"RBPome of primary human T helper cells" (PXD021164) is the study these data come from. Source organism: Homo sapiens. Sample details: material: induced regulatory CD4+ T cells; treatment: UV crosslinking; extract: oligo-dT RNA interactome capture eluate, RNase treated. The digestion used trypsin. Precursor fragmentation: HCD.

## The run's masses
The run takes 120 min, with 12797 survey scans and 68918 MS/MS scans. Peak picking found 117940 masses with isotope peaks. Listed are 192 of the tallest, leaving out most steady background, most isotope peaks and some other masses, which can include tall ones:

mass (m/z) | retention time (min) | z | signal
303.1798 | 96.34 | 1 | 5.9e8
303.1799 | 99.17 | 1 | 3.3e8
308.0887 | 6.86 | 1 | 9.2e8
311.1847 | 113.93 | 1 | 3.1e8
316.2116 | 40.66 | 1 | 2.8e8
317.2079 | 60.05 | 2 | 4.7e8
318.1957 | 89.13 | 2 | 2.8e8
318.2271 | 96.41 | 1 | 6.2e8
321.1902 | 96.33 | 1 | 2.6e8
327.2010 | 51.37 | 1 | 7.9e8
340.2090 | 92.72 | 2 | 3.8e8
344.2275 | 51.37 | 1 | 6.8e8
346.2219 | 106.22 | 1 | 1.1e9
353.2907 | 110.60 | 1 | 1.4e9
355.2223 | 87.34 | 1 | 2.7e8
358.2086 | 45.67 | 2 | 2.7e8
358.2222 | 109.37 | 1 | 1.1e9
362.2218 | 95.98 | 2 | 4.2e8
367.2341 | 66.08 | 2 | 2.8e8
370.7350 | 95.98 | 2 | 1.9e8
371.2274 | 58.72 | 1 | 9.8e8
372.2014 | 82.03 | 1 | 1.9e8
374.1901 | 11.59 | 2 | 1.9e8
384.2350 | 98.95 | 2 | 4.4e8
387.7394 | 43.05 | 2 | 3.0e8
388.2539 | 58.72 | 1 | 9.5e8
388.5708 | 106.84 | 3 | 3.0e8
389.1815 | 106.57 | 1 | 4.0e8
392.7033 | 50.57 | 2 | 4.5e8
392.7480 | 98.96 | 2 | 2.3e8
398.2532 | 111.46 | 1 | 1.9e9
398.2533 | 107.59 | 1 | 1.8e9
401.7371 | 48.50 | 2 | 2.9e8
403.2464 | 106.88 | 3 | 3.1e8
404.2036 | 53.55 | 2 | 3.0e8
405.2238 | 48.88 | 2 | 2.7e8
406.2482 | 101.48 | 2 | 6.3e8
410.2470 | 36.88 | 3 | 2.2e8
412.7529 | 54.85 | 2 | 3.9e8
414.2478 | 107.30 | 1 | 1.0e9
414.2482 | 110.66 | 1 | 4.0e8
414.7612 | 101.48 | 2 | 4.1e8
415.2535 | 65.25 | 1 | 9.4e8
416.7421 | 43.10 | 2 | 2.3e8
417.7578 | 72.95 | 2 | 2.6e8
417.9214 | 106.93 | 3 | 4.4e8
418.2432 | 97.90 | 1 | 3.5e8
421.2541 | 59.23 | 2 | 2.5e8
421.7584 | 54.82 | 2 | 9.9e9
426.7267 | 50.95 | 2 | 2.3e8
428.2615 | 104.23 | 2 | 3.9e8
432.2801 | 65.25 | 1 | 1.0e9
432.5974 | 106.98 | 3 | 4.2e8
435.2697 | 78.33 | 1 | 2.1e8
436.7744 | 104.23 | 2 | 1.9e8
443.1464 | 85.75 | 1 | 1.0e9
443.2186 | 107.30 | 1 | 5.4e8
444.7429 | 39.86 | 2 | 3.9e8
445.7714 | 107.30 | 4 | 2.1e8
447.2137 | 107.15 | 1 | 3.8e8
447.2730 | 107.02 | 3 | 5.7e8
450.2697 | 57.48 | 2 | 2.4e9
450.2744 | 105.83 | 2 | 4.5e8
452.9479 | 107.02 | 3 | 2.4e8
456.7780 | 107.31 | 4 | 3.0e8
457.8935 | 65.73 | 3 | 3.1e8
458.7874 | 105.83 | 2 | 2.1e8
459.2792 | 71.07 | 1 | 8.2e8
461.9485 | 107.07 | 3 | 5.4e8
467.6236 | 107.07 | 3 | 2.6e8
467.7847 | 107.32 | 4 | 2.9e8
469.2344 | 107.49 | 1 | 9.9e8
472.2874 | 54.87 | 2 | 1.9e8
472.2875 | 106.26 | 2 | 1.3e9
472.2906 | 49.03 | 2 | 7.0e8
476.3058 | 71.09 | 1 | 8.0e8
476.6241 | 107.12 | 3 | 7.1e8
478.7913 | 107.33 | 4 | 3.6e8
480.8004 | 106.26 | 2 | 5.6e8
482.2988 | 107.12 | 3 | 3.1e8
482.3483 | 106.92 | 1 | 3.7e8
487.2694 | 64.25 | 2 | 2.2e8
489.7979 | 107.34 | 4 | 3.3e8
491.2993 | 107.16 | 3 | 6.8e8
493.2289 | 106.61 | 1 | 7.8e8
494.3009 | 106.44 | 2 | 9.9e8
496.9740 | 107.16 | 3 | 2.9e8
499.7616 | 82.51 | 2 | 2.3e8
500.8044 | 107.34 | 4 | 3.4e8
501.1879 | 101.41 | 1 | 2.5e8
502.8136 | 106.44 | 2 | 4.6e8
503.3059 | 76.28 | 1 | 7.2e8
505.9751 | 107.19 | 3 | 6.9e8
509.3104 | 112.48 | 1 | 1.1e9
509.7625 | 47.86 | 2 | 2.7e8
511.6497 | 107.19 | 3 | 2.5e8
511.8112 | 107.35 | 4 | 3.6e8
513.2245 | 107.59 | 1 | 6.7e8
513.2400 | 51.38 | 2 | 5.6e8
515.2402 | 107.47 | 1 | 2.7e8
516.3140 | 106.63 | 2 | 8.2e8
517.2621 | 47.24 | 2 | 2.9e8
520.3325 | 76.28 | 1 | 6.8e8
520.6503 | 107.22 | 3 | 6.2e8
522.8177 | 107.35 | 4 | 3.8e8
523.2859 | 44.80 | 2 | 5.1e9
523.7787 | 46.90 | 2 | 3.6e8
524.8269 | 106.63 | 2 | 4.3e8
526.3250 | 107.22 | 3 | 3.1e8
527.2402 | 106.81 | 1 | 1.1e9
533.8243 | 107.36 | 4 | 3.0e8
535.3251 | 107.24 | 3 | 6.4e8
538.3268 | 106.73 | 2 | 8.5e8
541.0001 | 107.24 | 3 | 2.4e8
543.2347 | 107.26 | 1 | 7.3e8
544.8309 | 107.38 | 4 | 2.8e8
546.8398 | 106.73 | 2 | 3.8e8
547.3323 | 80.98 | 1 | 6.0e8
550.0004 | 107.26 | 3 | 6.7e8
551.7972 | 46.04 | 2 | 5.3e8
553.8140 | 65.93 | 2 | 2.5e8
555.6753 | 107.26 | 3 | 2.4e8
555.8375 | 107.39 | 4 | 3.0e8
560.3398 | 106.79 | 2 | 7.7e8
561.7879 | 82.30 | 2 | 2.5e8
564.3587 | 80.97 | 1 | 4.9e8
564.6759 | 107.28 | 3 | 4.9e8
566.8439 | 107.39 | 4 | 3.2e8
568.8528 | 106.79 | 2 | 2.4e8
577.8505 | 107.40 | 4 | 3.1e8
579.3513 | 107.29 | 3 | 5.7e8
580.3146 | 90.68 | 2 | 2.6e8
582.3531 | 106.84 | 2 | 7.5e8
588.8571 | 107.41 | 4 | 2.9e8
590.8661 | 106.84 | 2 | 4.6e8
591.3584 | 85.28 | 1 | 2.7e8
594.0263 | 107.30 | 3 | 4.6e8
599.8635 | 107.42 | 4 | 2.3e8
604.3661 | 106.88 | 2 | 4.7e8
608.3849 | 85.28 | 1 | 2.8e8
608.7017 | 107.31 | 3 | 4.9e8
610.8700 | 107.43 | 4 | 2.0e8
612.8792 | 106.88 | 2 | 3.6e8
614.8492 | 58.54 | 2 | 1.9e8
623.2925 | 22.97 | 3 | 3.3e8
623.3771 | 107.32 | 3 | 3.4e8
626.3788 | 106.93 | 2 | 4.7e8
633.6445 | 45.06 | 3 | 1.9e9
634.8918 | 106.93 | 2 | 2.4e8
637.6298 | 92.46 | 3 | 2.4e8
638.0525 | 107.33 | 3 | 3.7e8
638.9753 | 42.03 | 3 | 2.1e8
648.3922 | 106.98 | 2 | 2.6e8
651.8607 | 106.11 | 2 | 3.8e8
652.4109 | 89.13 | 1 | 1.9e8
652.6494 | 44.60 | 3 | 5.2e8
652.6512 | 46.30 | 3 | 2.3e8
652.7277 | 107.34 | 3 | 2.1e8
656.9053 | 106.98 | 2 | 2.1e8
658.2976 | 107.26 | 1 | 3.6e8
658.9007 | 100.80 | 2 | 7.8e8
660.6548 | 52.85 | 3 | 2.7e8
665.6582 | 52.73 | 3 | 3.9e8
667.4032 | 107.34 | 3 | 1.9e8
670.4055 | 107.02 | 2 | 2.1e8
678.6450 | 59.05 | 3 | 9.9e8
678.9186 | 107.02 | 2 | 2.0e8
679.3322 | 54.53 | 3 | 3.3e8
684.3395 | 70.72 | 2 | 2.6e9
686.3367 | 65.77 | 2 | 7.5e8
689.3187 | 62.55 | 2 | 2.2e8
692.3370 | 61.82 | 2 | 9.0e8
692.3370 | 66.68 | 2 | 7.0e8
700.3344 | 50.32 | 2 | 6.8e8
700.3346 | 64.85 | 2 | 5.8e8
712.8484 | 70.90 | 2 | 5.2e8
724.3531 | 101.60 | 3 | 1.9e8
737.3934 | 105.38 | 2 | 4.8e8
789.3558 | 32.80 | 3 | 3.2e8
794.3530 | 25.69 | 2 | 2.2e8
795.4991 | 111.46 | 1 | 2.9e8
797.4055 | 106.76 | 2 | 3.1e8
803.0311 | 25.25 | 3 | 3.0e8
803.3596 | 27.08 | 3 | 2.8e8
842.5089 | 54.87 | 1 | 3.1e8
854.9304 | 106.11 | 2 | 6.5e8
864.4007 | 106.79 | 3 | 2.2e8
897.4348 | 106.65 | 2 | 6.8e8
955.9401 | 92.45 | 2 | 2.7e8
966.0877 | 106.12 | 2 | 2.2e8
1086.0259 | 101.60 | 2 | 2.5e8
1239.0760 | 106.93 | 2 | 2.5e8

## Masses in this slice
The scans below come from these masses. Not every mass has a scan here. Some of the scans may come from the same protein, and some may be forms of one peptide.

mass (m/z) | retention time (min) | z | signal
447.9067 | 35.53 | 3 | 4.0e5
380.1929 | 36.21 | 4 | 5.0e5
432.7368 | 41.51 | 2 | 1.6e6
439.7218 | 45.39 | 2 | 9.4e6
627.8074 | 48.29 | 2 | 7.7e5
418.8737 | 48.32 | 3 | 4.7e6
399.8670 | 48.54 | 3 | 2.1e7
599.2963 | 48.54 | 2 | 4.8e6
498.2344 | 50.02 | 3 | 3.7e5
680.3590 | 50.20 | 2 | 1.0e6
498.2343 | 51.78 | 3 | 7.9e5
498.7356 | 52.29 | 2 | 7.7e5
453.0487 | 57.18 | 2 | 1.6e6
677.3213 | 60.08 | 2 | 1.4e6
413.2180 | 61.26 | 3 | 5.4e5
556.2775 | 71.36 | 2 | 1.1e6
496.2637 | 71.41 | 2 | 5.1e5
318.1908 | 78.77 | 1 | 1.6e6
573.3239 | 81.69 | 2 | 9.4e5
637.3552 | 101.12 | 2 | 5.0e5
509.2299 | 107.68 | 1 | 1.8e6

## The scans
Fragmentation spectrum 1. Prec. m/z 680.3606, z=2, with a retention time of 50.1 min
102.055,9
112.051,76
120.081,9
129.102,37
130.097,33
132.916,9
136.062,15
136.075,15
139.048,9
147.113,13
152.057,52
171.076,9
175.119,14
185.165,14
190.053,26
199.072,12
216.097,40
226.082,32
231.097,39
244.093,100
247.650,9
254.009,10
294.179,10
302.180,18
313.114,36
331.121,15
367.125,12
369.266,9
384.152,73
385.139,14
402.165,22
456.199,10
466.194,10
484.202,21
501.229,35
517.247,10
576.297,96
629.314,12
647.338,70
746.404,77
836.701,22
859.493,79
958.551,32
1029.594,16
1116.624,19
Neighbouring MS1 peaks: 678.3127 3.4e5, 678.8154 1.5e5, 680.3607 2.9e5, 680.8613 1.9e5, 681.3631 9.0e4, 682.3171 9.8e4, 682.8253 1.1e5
What it could be:
  NESAVIVAPTSSGK - 0.99
Source protein: Probable ATP-dependent RNA helicase DDX60-like (DDX60L, Q5H9U9) (or a close relative)
Fragment ions:
mz,ion
102.06,imm(E)
129.10,y1-H2O
147.11,y1
216.10,a2
226.08,b2-H2O
244.09,b2
313.11,b3-H2O
331.12,b3
384.15,b4-H2O
385.14,b4-NH3
402.17,b4
484.20,b5-NH3
501.23,b5
576.30,y6
629.31,y7-H2O
647.34,y7
746.40,y8
859.49,y9
958.55,y10
1029.59,y11
1116.62,y12

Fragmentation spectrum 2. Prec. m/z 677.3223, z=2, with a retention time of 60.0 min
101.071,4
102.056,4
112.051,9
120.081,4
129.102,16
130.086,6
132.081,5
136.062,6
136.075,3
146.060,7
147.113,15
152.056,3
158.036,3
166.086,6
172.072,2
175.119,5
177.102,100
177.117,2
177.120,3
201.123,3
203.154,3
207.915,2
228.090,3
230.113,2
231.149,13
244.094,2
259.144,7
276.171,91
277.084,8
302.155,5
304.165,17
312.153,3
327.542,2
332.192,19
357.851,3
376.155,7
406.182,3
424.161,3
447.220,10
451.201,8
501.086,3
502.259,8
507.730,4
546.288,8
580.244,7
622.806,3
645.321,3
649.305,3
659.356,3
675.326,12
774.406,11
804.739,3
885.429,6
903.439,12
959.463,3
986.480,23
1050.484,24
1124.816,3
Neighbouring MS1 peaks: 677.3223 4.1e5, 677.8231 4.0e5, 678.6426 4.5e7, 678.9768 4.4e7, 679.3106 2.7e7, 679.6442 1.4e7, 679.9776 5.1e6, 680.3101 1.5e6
What it could be:
  [Carbamidomethyl]-FVM[Oxidation]EVEVDGQK - 0.70
Source protein: Interleukin enhancer-binding factor 3 (ILF3, Q12906) (or a close relative), if the peptide is right
Fragment ions:
mz,ion
101.07,imm(Q)
102.06,imm(E)
120.08,imm(F)
129.10,y1-H2O
130.09,y1-NH3
147.11,y1
177.10,a1
276.17,a2
277.08,internal M[Oxidation]E
304.17,b2
332.19,y3
376.16,internal VM[Oxidation]E
447.22,y4
451.20,b3
546.29,y5
580.24,b4
645.32,prec-CH4SO++
675.33,y6
774.41,y7
885.43,y8-H2O
903.44,y8
986.48,y9-CH4SO
1050.48,y9

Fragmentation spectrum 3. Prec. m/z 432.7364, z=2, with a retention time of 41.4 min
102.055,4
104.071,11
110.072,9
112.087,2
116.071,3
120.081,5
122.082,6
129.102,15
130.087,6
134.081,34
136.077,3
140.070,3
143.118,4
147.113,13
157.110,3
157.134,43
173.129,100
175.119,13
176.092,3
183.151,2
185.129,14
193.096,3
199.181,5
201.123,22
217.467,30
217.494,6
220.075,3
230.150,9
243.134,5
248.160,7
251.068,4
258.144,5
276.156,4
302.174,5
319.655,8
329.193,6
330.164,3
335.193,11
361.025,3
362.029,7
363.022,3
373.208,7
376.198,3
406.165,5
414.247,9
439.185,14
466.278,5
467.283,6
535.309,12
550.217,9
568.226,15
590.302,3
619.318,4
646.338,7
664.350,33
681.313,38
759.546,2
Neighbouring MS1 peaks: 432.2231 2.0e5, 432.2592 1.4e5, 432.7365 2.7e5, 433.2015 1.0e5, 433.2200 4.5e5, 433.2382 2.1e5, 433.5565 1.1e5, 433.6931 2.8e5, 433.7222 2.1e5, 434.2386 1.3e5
What it could be:
  SLESISTK - 0.95
Source protein: Probable ATP-dependent RNA helicase DDX60-like (DDX60L, Q5H9U9)
Fragment ions:
mz,ion
102.06,imm(E)
129.10,y1-H2O
130.09,y1-NH3
147.11,y1
173.13,a2
201.12,b2
230.15,y2-H2O
248.16,y2
302.17,a3
330.16,b3
335.19,y3
535.31,y5
646.34,y6-H2O
664.35,y6

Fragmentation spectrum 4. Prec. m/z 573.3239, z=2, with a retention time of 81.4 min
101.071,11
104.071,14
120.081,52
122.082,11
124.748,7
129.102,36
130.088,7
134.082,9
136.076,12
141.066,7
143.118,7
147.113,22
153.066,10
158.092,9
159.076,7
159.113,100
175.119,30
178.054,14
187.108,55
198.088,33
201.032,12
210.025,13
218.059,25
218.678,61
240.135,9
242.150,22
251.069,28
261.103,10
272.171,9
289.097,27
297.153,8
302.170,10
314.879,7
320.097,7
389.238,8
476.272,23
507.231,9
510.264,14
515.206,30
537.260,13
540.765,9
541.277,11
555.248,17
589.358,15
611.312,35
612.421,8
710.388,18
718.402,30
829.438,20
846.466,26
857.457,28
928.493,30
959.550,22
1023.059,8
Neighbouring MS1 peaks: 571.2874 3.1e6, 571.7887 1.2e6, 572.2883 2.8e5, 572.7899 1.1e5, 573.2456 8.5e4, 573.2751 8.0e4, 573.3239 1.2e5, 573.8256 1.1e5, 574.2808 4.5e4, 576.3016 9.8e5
What it could be:
  SVIQEISLEK - 0.99
Source protein: Probable ATP-dependent RNA helicase DDX60-like (DDX60L, Q5H9U9)
Fragment ions:
mz,ion
101.07,imm(Q)
129.10,y1-H2O
130.09,y1-NH3
147.11,y1
159.11,a2
187.11,b2
389.24,y3
476.27,y4
589.36,y5
718.40,y6
829.44,y7-NH3
846.47,y7
959.55,y8
Apparently also in the isolation window: GC[Carbamidomethyl]AFVTFSTR [z=2] - y1 175.12, b2 218.06, b3 289.10, y6 710.39, y7 857.46, y8 928.49

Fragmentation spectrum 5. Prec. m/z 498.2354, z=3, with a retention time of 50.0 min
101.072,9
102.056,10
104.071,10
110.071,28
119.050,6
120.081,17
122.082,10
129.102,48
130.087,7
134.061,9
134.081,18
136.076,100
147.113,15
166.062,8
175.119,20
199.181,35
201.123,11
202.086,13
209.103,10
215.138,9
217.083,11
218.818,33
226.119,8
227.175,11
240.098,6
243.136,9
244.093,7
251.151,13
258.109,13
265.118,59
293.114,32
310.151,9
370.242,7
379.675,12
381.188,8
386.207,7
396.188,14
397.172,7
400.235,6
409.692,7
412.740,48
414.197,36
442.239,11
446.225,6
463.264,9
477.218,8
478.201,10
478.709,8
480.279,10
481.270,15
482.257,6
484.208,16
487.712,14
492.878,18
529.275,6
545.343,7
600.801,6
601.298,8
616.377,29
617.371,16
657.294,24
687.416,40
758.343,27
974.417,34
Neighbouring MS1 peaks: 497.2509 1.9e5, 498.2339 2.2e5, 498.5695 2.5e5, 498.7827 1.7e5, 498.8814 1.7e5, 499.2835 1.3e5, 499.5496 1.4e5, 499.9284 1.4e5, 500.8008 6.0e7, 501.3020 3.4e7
What it could be:
  YELISETGGSH[Carbamidomethyl]DK - 0.30
Source protein: Interleukin enhancer-binding factor 3 (ILF3, Q12906) (or a close relative), if the peptide is right
Fragment ions:
mz,ion
102.06,imm(E)
110.07,imm(H)
129.10,y1-H2O
130.09,y1-NH3
136.08,imm(Y)
147.11,y1
265.12,a2
293.11,b2
379.68,y7++
478.71,y9-H2O++
487.71,y9++
600.80,y11++
601.30,y11++ M+1
657.29,y6
758.34,y7
974.42,y9

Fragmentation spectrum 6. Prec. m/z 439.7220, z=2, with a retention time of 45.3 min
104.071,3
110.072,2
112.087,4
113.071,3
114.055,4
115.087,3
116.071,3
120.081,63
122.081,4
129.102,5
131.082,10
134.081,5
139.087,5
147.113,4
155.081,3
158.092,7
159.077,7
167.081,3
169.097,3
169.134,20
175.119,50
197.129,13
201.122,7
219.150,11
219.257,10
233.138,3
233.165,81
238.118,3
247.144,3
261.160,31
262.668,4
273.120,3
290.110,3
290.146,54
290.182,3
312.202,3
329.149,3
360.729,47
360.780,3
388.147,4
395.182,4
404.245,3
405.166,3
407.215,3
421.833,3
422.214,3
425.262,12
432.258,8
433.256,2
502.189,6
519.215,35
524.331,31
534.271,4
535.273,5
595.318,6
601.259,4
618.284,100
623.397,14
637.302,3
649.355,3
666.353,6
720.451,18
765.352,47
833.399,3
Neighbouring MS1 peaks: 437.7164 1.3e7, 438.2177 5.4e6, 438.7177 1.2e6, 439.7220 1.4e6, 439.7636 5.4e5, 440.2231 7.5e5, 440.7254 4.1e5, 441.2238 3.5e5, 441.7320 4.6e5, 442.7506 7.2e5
What it could be:
  IFVNDDR - 0.99
Source protein: Interleukin enhancer-binding factor 3 (ILF3, Q12906)
Fragment ions:
mz,ion
112.09,imm(R-NH3)
120.08,imm(F)
158.09,y1-NH3
175.12,y1
219.15,internal FV-CO
233.17,a2
247.14,internal FV
261.16,b2
273.12,y2-NH3
290.15,y2
388.15,y3-NH3
502.19,y4-NH3
519.22,y4
601.26,y5-NH3
618.28,y5
765.35,y6

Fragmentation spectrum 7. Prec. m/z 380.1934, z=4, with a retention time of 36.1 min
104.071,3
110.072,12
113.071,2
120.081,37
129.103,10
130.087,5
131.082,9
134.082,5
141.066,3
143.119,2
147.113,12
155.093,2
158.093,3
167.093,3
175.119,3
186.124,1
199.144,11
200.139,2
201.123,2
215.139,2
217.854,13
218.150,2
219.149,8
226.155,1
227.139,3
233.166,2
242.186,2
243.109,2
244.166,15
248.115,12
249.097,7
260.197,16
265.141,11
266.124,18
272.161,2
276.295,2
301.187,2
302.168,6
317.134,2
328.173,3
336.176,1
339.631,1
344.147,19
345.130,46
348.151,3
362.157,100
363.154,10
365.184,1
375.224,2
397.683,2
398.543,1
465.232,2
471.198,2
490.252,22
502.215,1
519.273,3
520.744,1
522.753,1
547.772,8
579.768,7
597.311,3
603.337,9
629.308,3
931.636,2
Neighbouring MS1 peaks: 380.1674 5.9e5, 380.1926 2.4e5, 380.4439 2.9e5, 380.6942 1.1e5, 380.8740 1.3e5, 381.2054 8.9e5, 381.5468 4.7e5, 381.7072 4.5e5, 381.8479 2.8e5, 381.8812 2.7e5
What it could be:
  IFVNDDRH[Carbamidomethyl]VM[Oxidation]AK - 0.65
  IFVNDD[Carbamidomethyl]RHVM[Oxidation]AK - 0.10
Same sequence; the site is what is uncertain.
Source protein: Interleukin enhancer-binding factor 3 (ILF3, Q12906), if the peptide is right
Fragment ions, assuming the first:
mz,ion
110.07,imm(H)
120.08,imm(F)
129.10,y1-H2O
130.09,y1-NH3
147.11,y1
200.14,y2-H2O
201.12,y2-NH3
218.15,y2
233.17,a2
301.19,y3-CH4SO
365.18,y3
465.23,y7++
522.75,y8++
547.77,y9-CH4SO++
579.77,y9++
629.31,y10++

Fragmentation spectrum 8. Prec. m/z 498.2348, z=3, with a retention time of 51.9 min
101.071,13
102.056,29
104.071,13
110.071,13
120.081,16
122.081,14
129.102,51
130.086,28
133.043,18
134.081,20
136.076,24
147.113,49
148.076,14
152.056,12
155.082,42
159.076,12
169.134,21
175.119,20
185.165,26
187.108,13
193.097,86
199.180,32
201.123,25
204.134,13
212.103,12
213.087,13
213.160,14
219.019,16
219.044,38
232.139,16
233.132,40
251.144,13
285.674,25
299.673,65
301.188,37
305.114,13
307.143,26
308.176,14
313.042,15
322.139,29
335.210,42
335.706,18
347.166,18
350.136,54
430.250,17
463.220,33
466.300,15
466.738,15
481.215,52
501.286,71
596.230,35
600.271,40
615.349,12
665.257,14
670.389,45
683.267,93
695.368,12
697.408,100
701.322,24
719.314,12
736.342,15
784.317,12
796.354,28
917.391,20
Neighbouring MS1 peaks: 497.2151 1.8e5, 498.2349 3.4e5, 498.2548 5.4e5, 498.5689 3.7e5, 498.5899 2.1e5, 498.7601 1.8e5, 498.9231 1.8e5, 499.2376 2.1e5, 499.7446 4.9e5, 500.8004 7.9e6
What it could be:
  [Carbamidomethyl]-YELISETGGSHDK - 0.60
  YE[Carbamidomethyl]LISETGGSHDK - 0.15
Same sequence; the site is what is uncertain.
Source protein: Interleukin enhancer-binding factor 3 (ILF3, Q12906) (or a close relative), if the peptide is right
Fragment ions, assuming the first:
mz,ion
102.06,imm(E)
110.07,imm(H)
129.10,y1-H2O
130.09,y1-NH3
136.08,imm(Y)
147.11,y1
193.10,a1
322.14,a2
350.14,b2
463.22,b3
600.27,y6
701.32,y7
917.39,y9

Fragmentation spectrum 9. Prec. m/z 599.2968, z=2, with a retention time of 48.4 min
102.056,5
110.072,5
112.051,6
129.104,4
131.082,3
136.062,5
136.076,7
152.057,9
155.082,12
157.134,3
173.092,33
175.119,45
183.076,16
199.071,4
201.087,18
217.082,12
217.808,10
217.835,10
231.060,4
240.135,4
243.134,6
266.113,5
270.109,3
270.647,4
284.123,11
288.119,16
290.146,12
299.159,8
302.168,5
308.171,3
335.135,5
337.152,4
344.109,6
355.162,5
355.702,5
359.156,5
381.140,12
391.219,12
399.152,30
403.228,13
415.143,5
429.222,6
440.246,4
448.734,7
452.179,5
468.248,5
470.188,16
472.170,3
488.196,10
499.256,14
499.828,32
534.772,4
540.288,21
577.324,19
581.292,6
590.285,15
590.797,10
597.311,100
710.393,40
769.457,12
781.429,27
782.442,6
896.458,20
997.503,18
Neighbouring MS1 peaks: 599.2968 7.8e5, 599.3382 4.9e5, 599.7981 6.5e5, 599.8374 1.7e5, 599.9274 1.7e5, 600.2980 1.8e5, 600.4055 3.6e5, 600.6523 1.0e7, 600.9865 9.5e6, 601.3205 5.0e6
What it could be:
  EATDAIGHLDR - 0.99
Source protein: Interleukin enhancer-binding factor 3 (ILF3, Q12906)
Fragment ions:
mz,ion
102.06,a1
110.07,imm(H)
173.09,a2
175.12,y1
183.08,b2-H2O
199.07,internal TD-H2O
201.09,b2
217.08,internal TD
270.11,internal ATD-H2O
284.12,b3-H2O
288.12,internal ATD
290.15,y2
299.16,y5++
308.17,internal IGH
355.70,y6++
359.16,internal ATDA
391.22,y7++
399.15,b4-H2O
403.23,y3
448.73,y8++
470.19,b5-H2O
488.20,b5
499.26,y9++
534.77,y10++
540.29,y4
590.29,prec-H2O++
597.31,y5
710.39,y6
781.43,y7
896.46,y8
997.50,y9

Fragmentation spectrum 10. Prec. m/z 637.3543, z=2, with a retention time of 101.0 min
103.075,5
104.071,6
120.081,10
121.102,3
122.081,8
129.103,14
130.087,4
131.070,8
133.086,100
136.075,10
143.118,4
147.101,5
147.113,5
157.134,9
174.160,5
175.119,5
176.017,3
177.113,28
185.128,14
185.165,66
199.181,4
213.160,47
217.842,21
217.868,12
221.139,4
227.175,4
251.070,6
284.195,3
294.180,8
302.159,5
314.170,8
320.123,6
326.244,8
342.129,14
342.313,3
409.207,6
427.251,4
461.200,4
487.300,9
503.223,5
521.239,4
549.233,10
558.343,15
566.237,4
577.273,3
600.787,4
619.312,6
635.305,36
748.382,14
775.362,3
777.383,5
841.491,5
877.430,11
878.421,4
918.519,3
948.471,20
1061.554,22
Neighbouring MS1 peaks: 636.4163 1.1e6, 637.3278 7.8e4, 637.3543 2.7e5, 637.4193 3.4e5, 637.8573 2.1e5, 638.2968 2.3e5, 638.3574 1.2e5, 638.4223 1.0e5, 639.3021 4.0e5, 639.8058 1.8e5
What it could be:
  VILAELPEDFK - 0.99
Source protein: Probable ATP-dependent RNA helicase DDX60-like (DDX60L, Q5H9U9)
Fragment ions:
mz,ion
120.08,imm(F)
129.10,y1-H2O
130.09,y1-NH3
147.11,y1
185.17,a2
213.16,b2
294.18,y2
314.17,internal LAE
326.24,b3
342.13,internal PED
409.21,y3
635.31,y5
748.38,y6
877.43,y7
948.47,y8
1061.55,y9

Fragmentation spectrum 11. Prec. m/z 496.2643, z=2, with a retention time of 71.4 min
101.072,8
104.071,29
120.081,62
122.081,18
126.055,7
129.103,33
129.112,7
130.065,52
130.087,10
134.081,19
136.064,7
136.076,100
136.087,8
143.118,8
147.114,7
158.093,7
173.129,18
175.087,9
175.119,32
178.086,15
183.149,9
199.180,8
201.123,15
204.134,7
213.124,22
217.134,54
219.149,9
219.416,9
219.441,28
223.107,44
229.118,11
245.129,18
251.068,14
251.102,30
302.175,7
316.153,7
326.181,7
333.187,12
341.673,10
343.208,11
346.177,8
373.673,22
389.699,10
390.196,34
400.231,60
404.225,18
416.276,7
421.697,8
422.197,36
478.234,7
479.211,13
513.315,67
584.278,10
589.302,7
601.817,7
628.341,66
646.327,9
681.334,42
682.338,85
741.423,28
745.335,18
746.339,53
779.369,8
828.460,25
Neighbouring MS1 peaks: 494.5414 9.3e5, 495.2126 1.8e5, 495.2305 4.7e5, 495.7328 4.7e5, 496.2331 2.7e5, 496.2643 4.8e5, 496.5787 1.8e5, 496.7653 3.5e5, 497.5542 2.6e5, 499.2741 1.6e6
What it could be:
  YSIDIGPAR - 0.99
Source protein: Probable ATP-dependent RNA helicase DDX60-like (DDX60L, Q5H9U9)
Fragment ions:
mz,ion
129.11,imm(R)
136.08,imm(Y)
158.09,y1-NH3
175.12,y1
223.11,a2
251.10,b2
316.15,internal SID
326.18,y3-NH3
343.21,y3
346.18,b3-H2O
400.23,y4
479.21,b4
513.32,y5
628.34,y6
741.42,y7
828.46,y8

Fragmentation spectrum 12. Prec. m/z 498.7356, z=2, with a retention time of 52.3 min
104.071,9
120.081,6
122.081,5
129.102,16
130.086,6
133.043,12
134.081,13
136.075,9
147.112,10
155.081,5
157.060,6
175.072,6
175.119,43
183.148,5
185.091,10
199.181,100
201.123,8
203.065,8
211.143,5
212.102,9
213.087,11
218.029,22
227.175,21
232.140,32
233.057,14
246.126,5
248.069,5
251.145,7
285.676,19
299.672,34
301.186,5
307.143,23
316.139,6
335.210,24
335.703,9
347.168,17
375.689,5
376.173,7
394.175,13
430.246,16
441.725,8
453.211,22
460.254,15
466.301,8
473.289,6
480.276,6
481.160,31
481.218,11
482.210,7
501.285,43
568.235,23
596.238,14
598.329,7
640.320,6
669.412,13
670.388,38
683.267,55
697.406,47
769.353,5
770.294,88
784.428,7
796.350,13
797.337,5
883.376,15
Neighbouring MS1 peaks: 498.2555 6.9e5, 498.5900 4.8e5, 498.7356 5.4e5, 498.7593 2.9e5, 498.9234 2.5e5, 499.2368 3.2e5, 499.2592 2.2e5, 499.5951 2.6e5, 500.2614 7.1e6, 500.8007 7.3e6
What it could be:
  LLSDDYDR - 0.99
Source protein: Probable ATP-dependent RNA helicase DDX60-like (DDX60L, Q5H9U9)
Fragment ions:
mz,ion
136.08,imm(Y)
175.12,y1
199.18,a2
227.18,b2
453.21,y3
481.16,internal SDDY
568.24,y4
683.27,y5
770.29,y6
883.38,y7

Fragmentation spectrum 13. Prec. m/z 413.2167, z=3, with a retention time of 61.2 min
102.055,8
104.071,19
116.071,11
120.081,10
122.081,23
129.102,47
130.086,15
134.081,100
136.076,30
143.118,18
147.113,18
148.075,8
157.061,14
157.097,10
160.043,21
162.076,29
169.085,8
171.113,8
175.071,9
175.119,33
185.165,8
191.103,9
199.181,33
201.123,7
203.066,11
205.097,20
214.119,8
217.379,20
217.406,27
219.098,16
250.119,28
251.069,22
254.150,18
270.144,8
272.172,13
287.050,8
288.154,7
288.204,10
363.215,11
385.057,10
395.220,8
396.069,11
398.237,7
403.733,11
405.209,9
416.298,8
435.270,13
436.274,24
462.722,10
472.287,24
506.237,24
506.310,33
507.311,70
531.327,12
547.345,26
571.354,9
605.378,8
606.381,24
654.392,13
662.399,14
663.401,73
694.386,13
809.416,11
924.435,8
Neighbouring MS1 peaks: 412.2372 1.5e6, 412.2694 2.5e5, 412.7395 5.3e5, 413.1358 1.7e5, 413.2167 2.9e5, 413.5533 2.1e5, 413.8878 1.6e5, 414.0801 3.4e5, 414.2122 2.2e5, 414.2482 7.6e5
Relative to scan 12, the neutral mass is about 241.17 Da heavier. Moved by the same mass: scan 12's y1 to 416.30 (y3 here), y3 to 694.39 (y5 here), y4 to 809.42 (y6 here), y5 to 924.44 (y7 here).
What it could be:
  LLSDDYDRIK - 0.90
Source protein: Probable ATP-dependent RNA helicase DDX60-like (DDX60L, Q5H9U9)
Fragment ions:
mz,ion
129.10,y1-H2O
130.09,y1-NH3
136.08,imm(Y)
147.11,y1
199.18,a2
405.21,y6++
416.30,y3
462.72,y7++
506.24,y8++
531.33,y4
694.39,y5
809.42,y6
924.44,y7

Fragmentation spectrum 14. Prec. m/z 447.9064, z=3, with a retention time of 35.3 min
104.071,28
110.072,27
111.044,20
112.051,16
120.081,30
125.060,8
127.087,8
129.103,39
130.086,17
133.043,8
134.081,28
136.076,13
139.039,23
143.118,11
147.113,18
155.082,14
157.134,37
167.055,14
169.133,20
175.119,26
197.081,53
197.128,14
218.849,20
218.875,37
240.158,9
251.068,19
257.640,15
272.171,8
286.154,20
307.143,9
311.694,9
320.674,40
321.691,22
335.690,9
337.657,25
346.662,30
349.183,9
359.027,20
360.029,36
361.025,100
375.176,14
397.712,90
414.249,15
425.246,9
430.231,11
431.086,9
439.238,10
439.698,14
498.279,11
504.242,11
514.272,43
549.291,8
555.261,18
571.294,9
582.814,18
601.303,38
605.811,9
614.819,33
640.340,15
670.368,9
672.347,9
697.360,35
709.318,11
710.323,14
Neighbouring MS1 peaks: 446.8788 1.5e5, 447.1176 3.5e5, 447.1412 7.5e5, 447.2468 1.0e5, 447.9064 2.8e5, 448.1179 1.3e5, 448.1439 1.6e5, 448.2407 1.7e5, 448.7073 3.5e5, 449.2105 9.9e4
What it could be:
  IGRPM[Oxidation]VASPNQR - 0.99
Source protein: Isoform 6 of Ankyrin repeat and KH domain-containing protein 1 (ANKHD1, Q8IWZ3-6)
Fragment ions:
mz,ion
143.12,a2
175.12,y1
257.64,y4++
286.15,b5++
335.69,b6++
514.27,y4
571.29,b5
582.81,y11-CH4SO++
601.30,y5
605.81,y11-H2O++
614.82,y11++
670.37,b6
672.35,y6

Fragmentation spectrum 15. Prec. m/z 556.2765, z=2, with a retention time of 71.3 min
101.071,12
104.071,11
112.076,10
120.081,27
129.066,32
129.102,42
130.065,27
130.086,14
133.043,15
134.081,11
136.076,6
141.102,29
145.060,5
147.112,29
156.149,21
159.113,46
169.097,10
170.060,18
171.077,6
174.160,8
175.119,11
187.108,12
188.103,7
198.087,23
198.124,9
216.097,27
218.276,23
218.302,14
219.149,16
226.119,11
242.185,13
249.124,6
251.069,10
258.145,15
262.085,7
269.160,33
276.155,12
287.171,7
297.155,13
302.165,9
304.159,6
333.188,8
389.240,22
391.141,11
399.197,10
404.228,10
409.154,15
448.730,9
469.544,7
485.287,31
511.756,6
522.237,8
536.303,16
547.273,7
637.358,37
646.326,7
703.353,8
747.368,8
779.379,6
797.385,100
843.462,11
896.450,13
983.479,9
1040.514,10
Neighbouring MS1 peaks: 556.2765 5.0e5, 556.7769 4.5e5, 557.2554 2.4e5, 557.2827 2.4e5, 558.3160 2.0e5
What it could be:
  AGSVC[Carbamidomethyl]TFLEK - 0.99
Source protein: Probable ATP-dependent RNA helicase DDX60-like (DDX60L, Q5H9U9)
Fragment ions:
mz,ion
101.07,a2
120.08,imm(F)
129.07,b2
129.10,y1-H2O
130.09,y1-NH3
133.04,imm(C(cam))
145.06,internal GS
147.11,y1
159.11,internal SV-CO
169.10,internal SV-H2O
187.11,internal SV
188.10,a3
198.09,b3-H2O
216.10,b3
249.12,internal TF
258.15,y2-H2O
262.09,internal C[Carbamidomethyl]T
276.16,y2
297.16,b4-H2O
389.24,y3
391.14,internal C[Carbamidomethyl]TF-H2O
399.20,y6++
409.15,internal C[Carbamidomethyl]TF
448.73,y7++
511.76,y9-H2O++
522.24,internal C[Carbamidomethyl]TFL
536.30,y4
547.27,prec-H2O++
637.36,y5
779.38,y6-H2O
797.39,y6
896.45,y7
983.48,y8
1040.51,y9

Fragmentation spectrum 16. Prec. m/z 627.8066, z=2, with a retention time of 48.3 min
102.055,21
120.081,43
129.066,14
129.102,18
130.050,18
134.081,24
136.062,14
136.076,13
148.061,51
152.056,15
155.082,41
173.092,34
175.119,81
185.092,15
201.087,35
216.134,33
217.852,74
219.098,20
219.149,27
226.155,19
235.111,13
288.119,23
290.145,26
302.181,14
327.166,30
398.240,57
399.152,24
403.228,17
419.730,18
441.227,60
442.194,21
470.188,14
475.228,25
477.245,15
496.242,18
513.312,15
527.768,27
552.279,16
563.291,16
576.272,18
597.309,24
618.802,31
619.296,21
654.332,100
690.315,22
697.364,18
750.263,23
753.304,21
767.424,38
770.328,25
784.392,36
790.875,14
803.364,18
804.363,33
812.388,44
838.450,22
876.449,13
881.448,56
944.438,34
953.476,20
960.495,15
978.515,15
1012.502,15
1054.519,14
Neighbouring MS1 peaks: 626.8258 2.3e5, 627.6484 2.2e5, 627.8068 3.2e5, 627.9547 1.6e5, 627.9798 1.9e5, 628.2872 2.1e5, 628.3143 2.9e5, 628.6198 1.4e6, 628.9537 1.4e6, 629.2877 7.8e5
Relative to scan 9, the neutral mass is about 57.02 Da heavier. The peaks in common include that scan's b2, y1, y2 and y3. Moved by the same mass, divided by the ion's charge: scan 9's y4 to 597.31, y5 to 654.33, y6 to 767.42, y7 to 838.45, y7++ to 419.73.
What it could be:
  EATDAIGH[Carbamidomethyl]LDR - 0.90
Source protein: Interleukin enhancer-binding factor 3 (ILF3, Q12906)
Fragment ions:
mz,ion
102.06,a1
173.09,a2
175.12,y1
201.09,b2
288.12,internal ATD
290.15,y2
399.15,b4-H2O
403.23,y3
419.73,y7++
470.19,b5-H2O
477.25,y8++
527.77,y9++
563.29,y10++
597.31,y4
618.80,prec-H2O++
619.30,prec-NH3++
654.33,y5
767.42,y6
838.45,y7
953.48,y8
1054.52,y9

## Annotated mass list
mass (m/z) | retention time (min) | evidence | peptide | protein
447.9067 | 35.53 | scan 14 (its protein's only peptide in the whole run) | IGRPM[Oxidation]VASPNQR | ANKHD1 (rests on one peptide)
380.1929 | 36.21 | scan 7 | IFVNDDRH[Carbamidomethyl]VM[Oxidation]AK (uncertain) | ILF3, if the peptide is right
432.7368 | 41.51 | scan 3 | SLESISTK | DDX60L
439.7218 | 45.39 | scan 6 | IFVNDDR | ILF3
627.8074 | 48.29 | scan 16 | EATDAIGH[Carbamidomethyl]LDR | ILF3
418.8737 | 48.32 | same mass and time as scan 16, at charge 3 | EATDAIGH[Carbamidomethyl]LDR | ILF3
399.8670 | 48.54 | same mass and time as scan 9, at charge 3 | EATDAIGHLDR | ILF3
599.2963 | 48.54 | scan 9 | EATDAIGHLDR | ILF3
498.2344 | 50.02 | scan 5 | YELISETGGSH[Carbamidomethyl]DK (only a guess) | ILF3 (or a close relative), if the peptide is right
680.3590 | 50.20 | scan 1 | NESAVIVAPTSSGK | DDX60L (or a close relative)
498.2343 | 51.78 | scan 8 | [Carbamidomethyl]-YELISETGGSHDK (uncertain) | ILF3 (or a close relative), if the peptide is right
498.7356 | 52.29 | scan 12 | LLSDDYDR | DDX60L
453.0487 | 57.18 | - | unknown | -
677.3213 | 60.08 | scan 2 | [Carbamidomethyl]-FVM[Oxidation]EVEVDGQK (uncertain) | ILF3 (or a close relative), if the peptide is right
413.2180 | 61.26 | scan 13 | LLSDDYDRIK | DDX60L
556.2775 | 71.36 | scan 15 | AGSVC[Carbamidomethyl]TFLEK | DDX60L
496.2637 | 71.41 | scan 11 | YSIDIGPAR | DDX60L
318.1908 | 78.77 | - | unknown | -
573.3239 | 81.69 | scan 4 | SVIQEISLEK | DDX60L
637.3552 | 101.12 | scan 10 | VILAELPEDFK | DDX60L
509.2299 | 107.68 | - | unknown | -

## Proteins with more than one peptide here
- Scans 1, 3, 4, 10, 11, 12, 13 and 15: 8 peptides of Probable ATP-dependent RNA helicase DDX60-like (DDX60L, Q5H9U9). These scans cover residues 428-437, 492-501, 530-537, 709-717, 758-771, 1123-1132 and 1496-1506 of its 1706 residues. 1 of the peptides could also come from a close relative.
- Scans 6, 9 and 16: 2 peptides of Interleukin enhancer-binding factor 3 (ILF3, Q12906). These scans cover residues 6-12 and 298-308 of its 894 residues. Scans 2, 5, 7 and 8 may belong here too.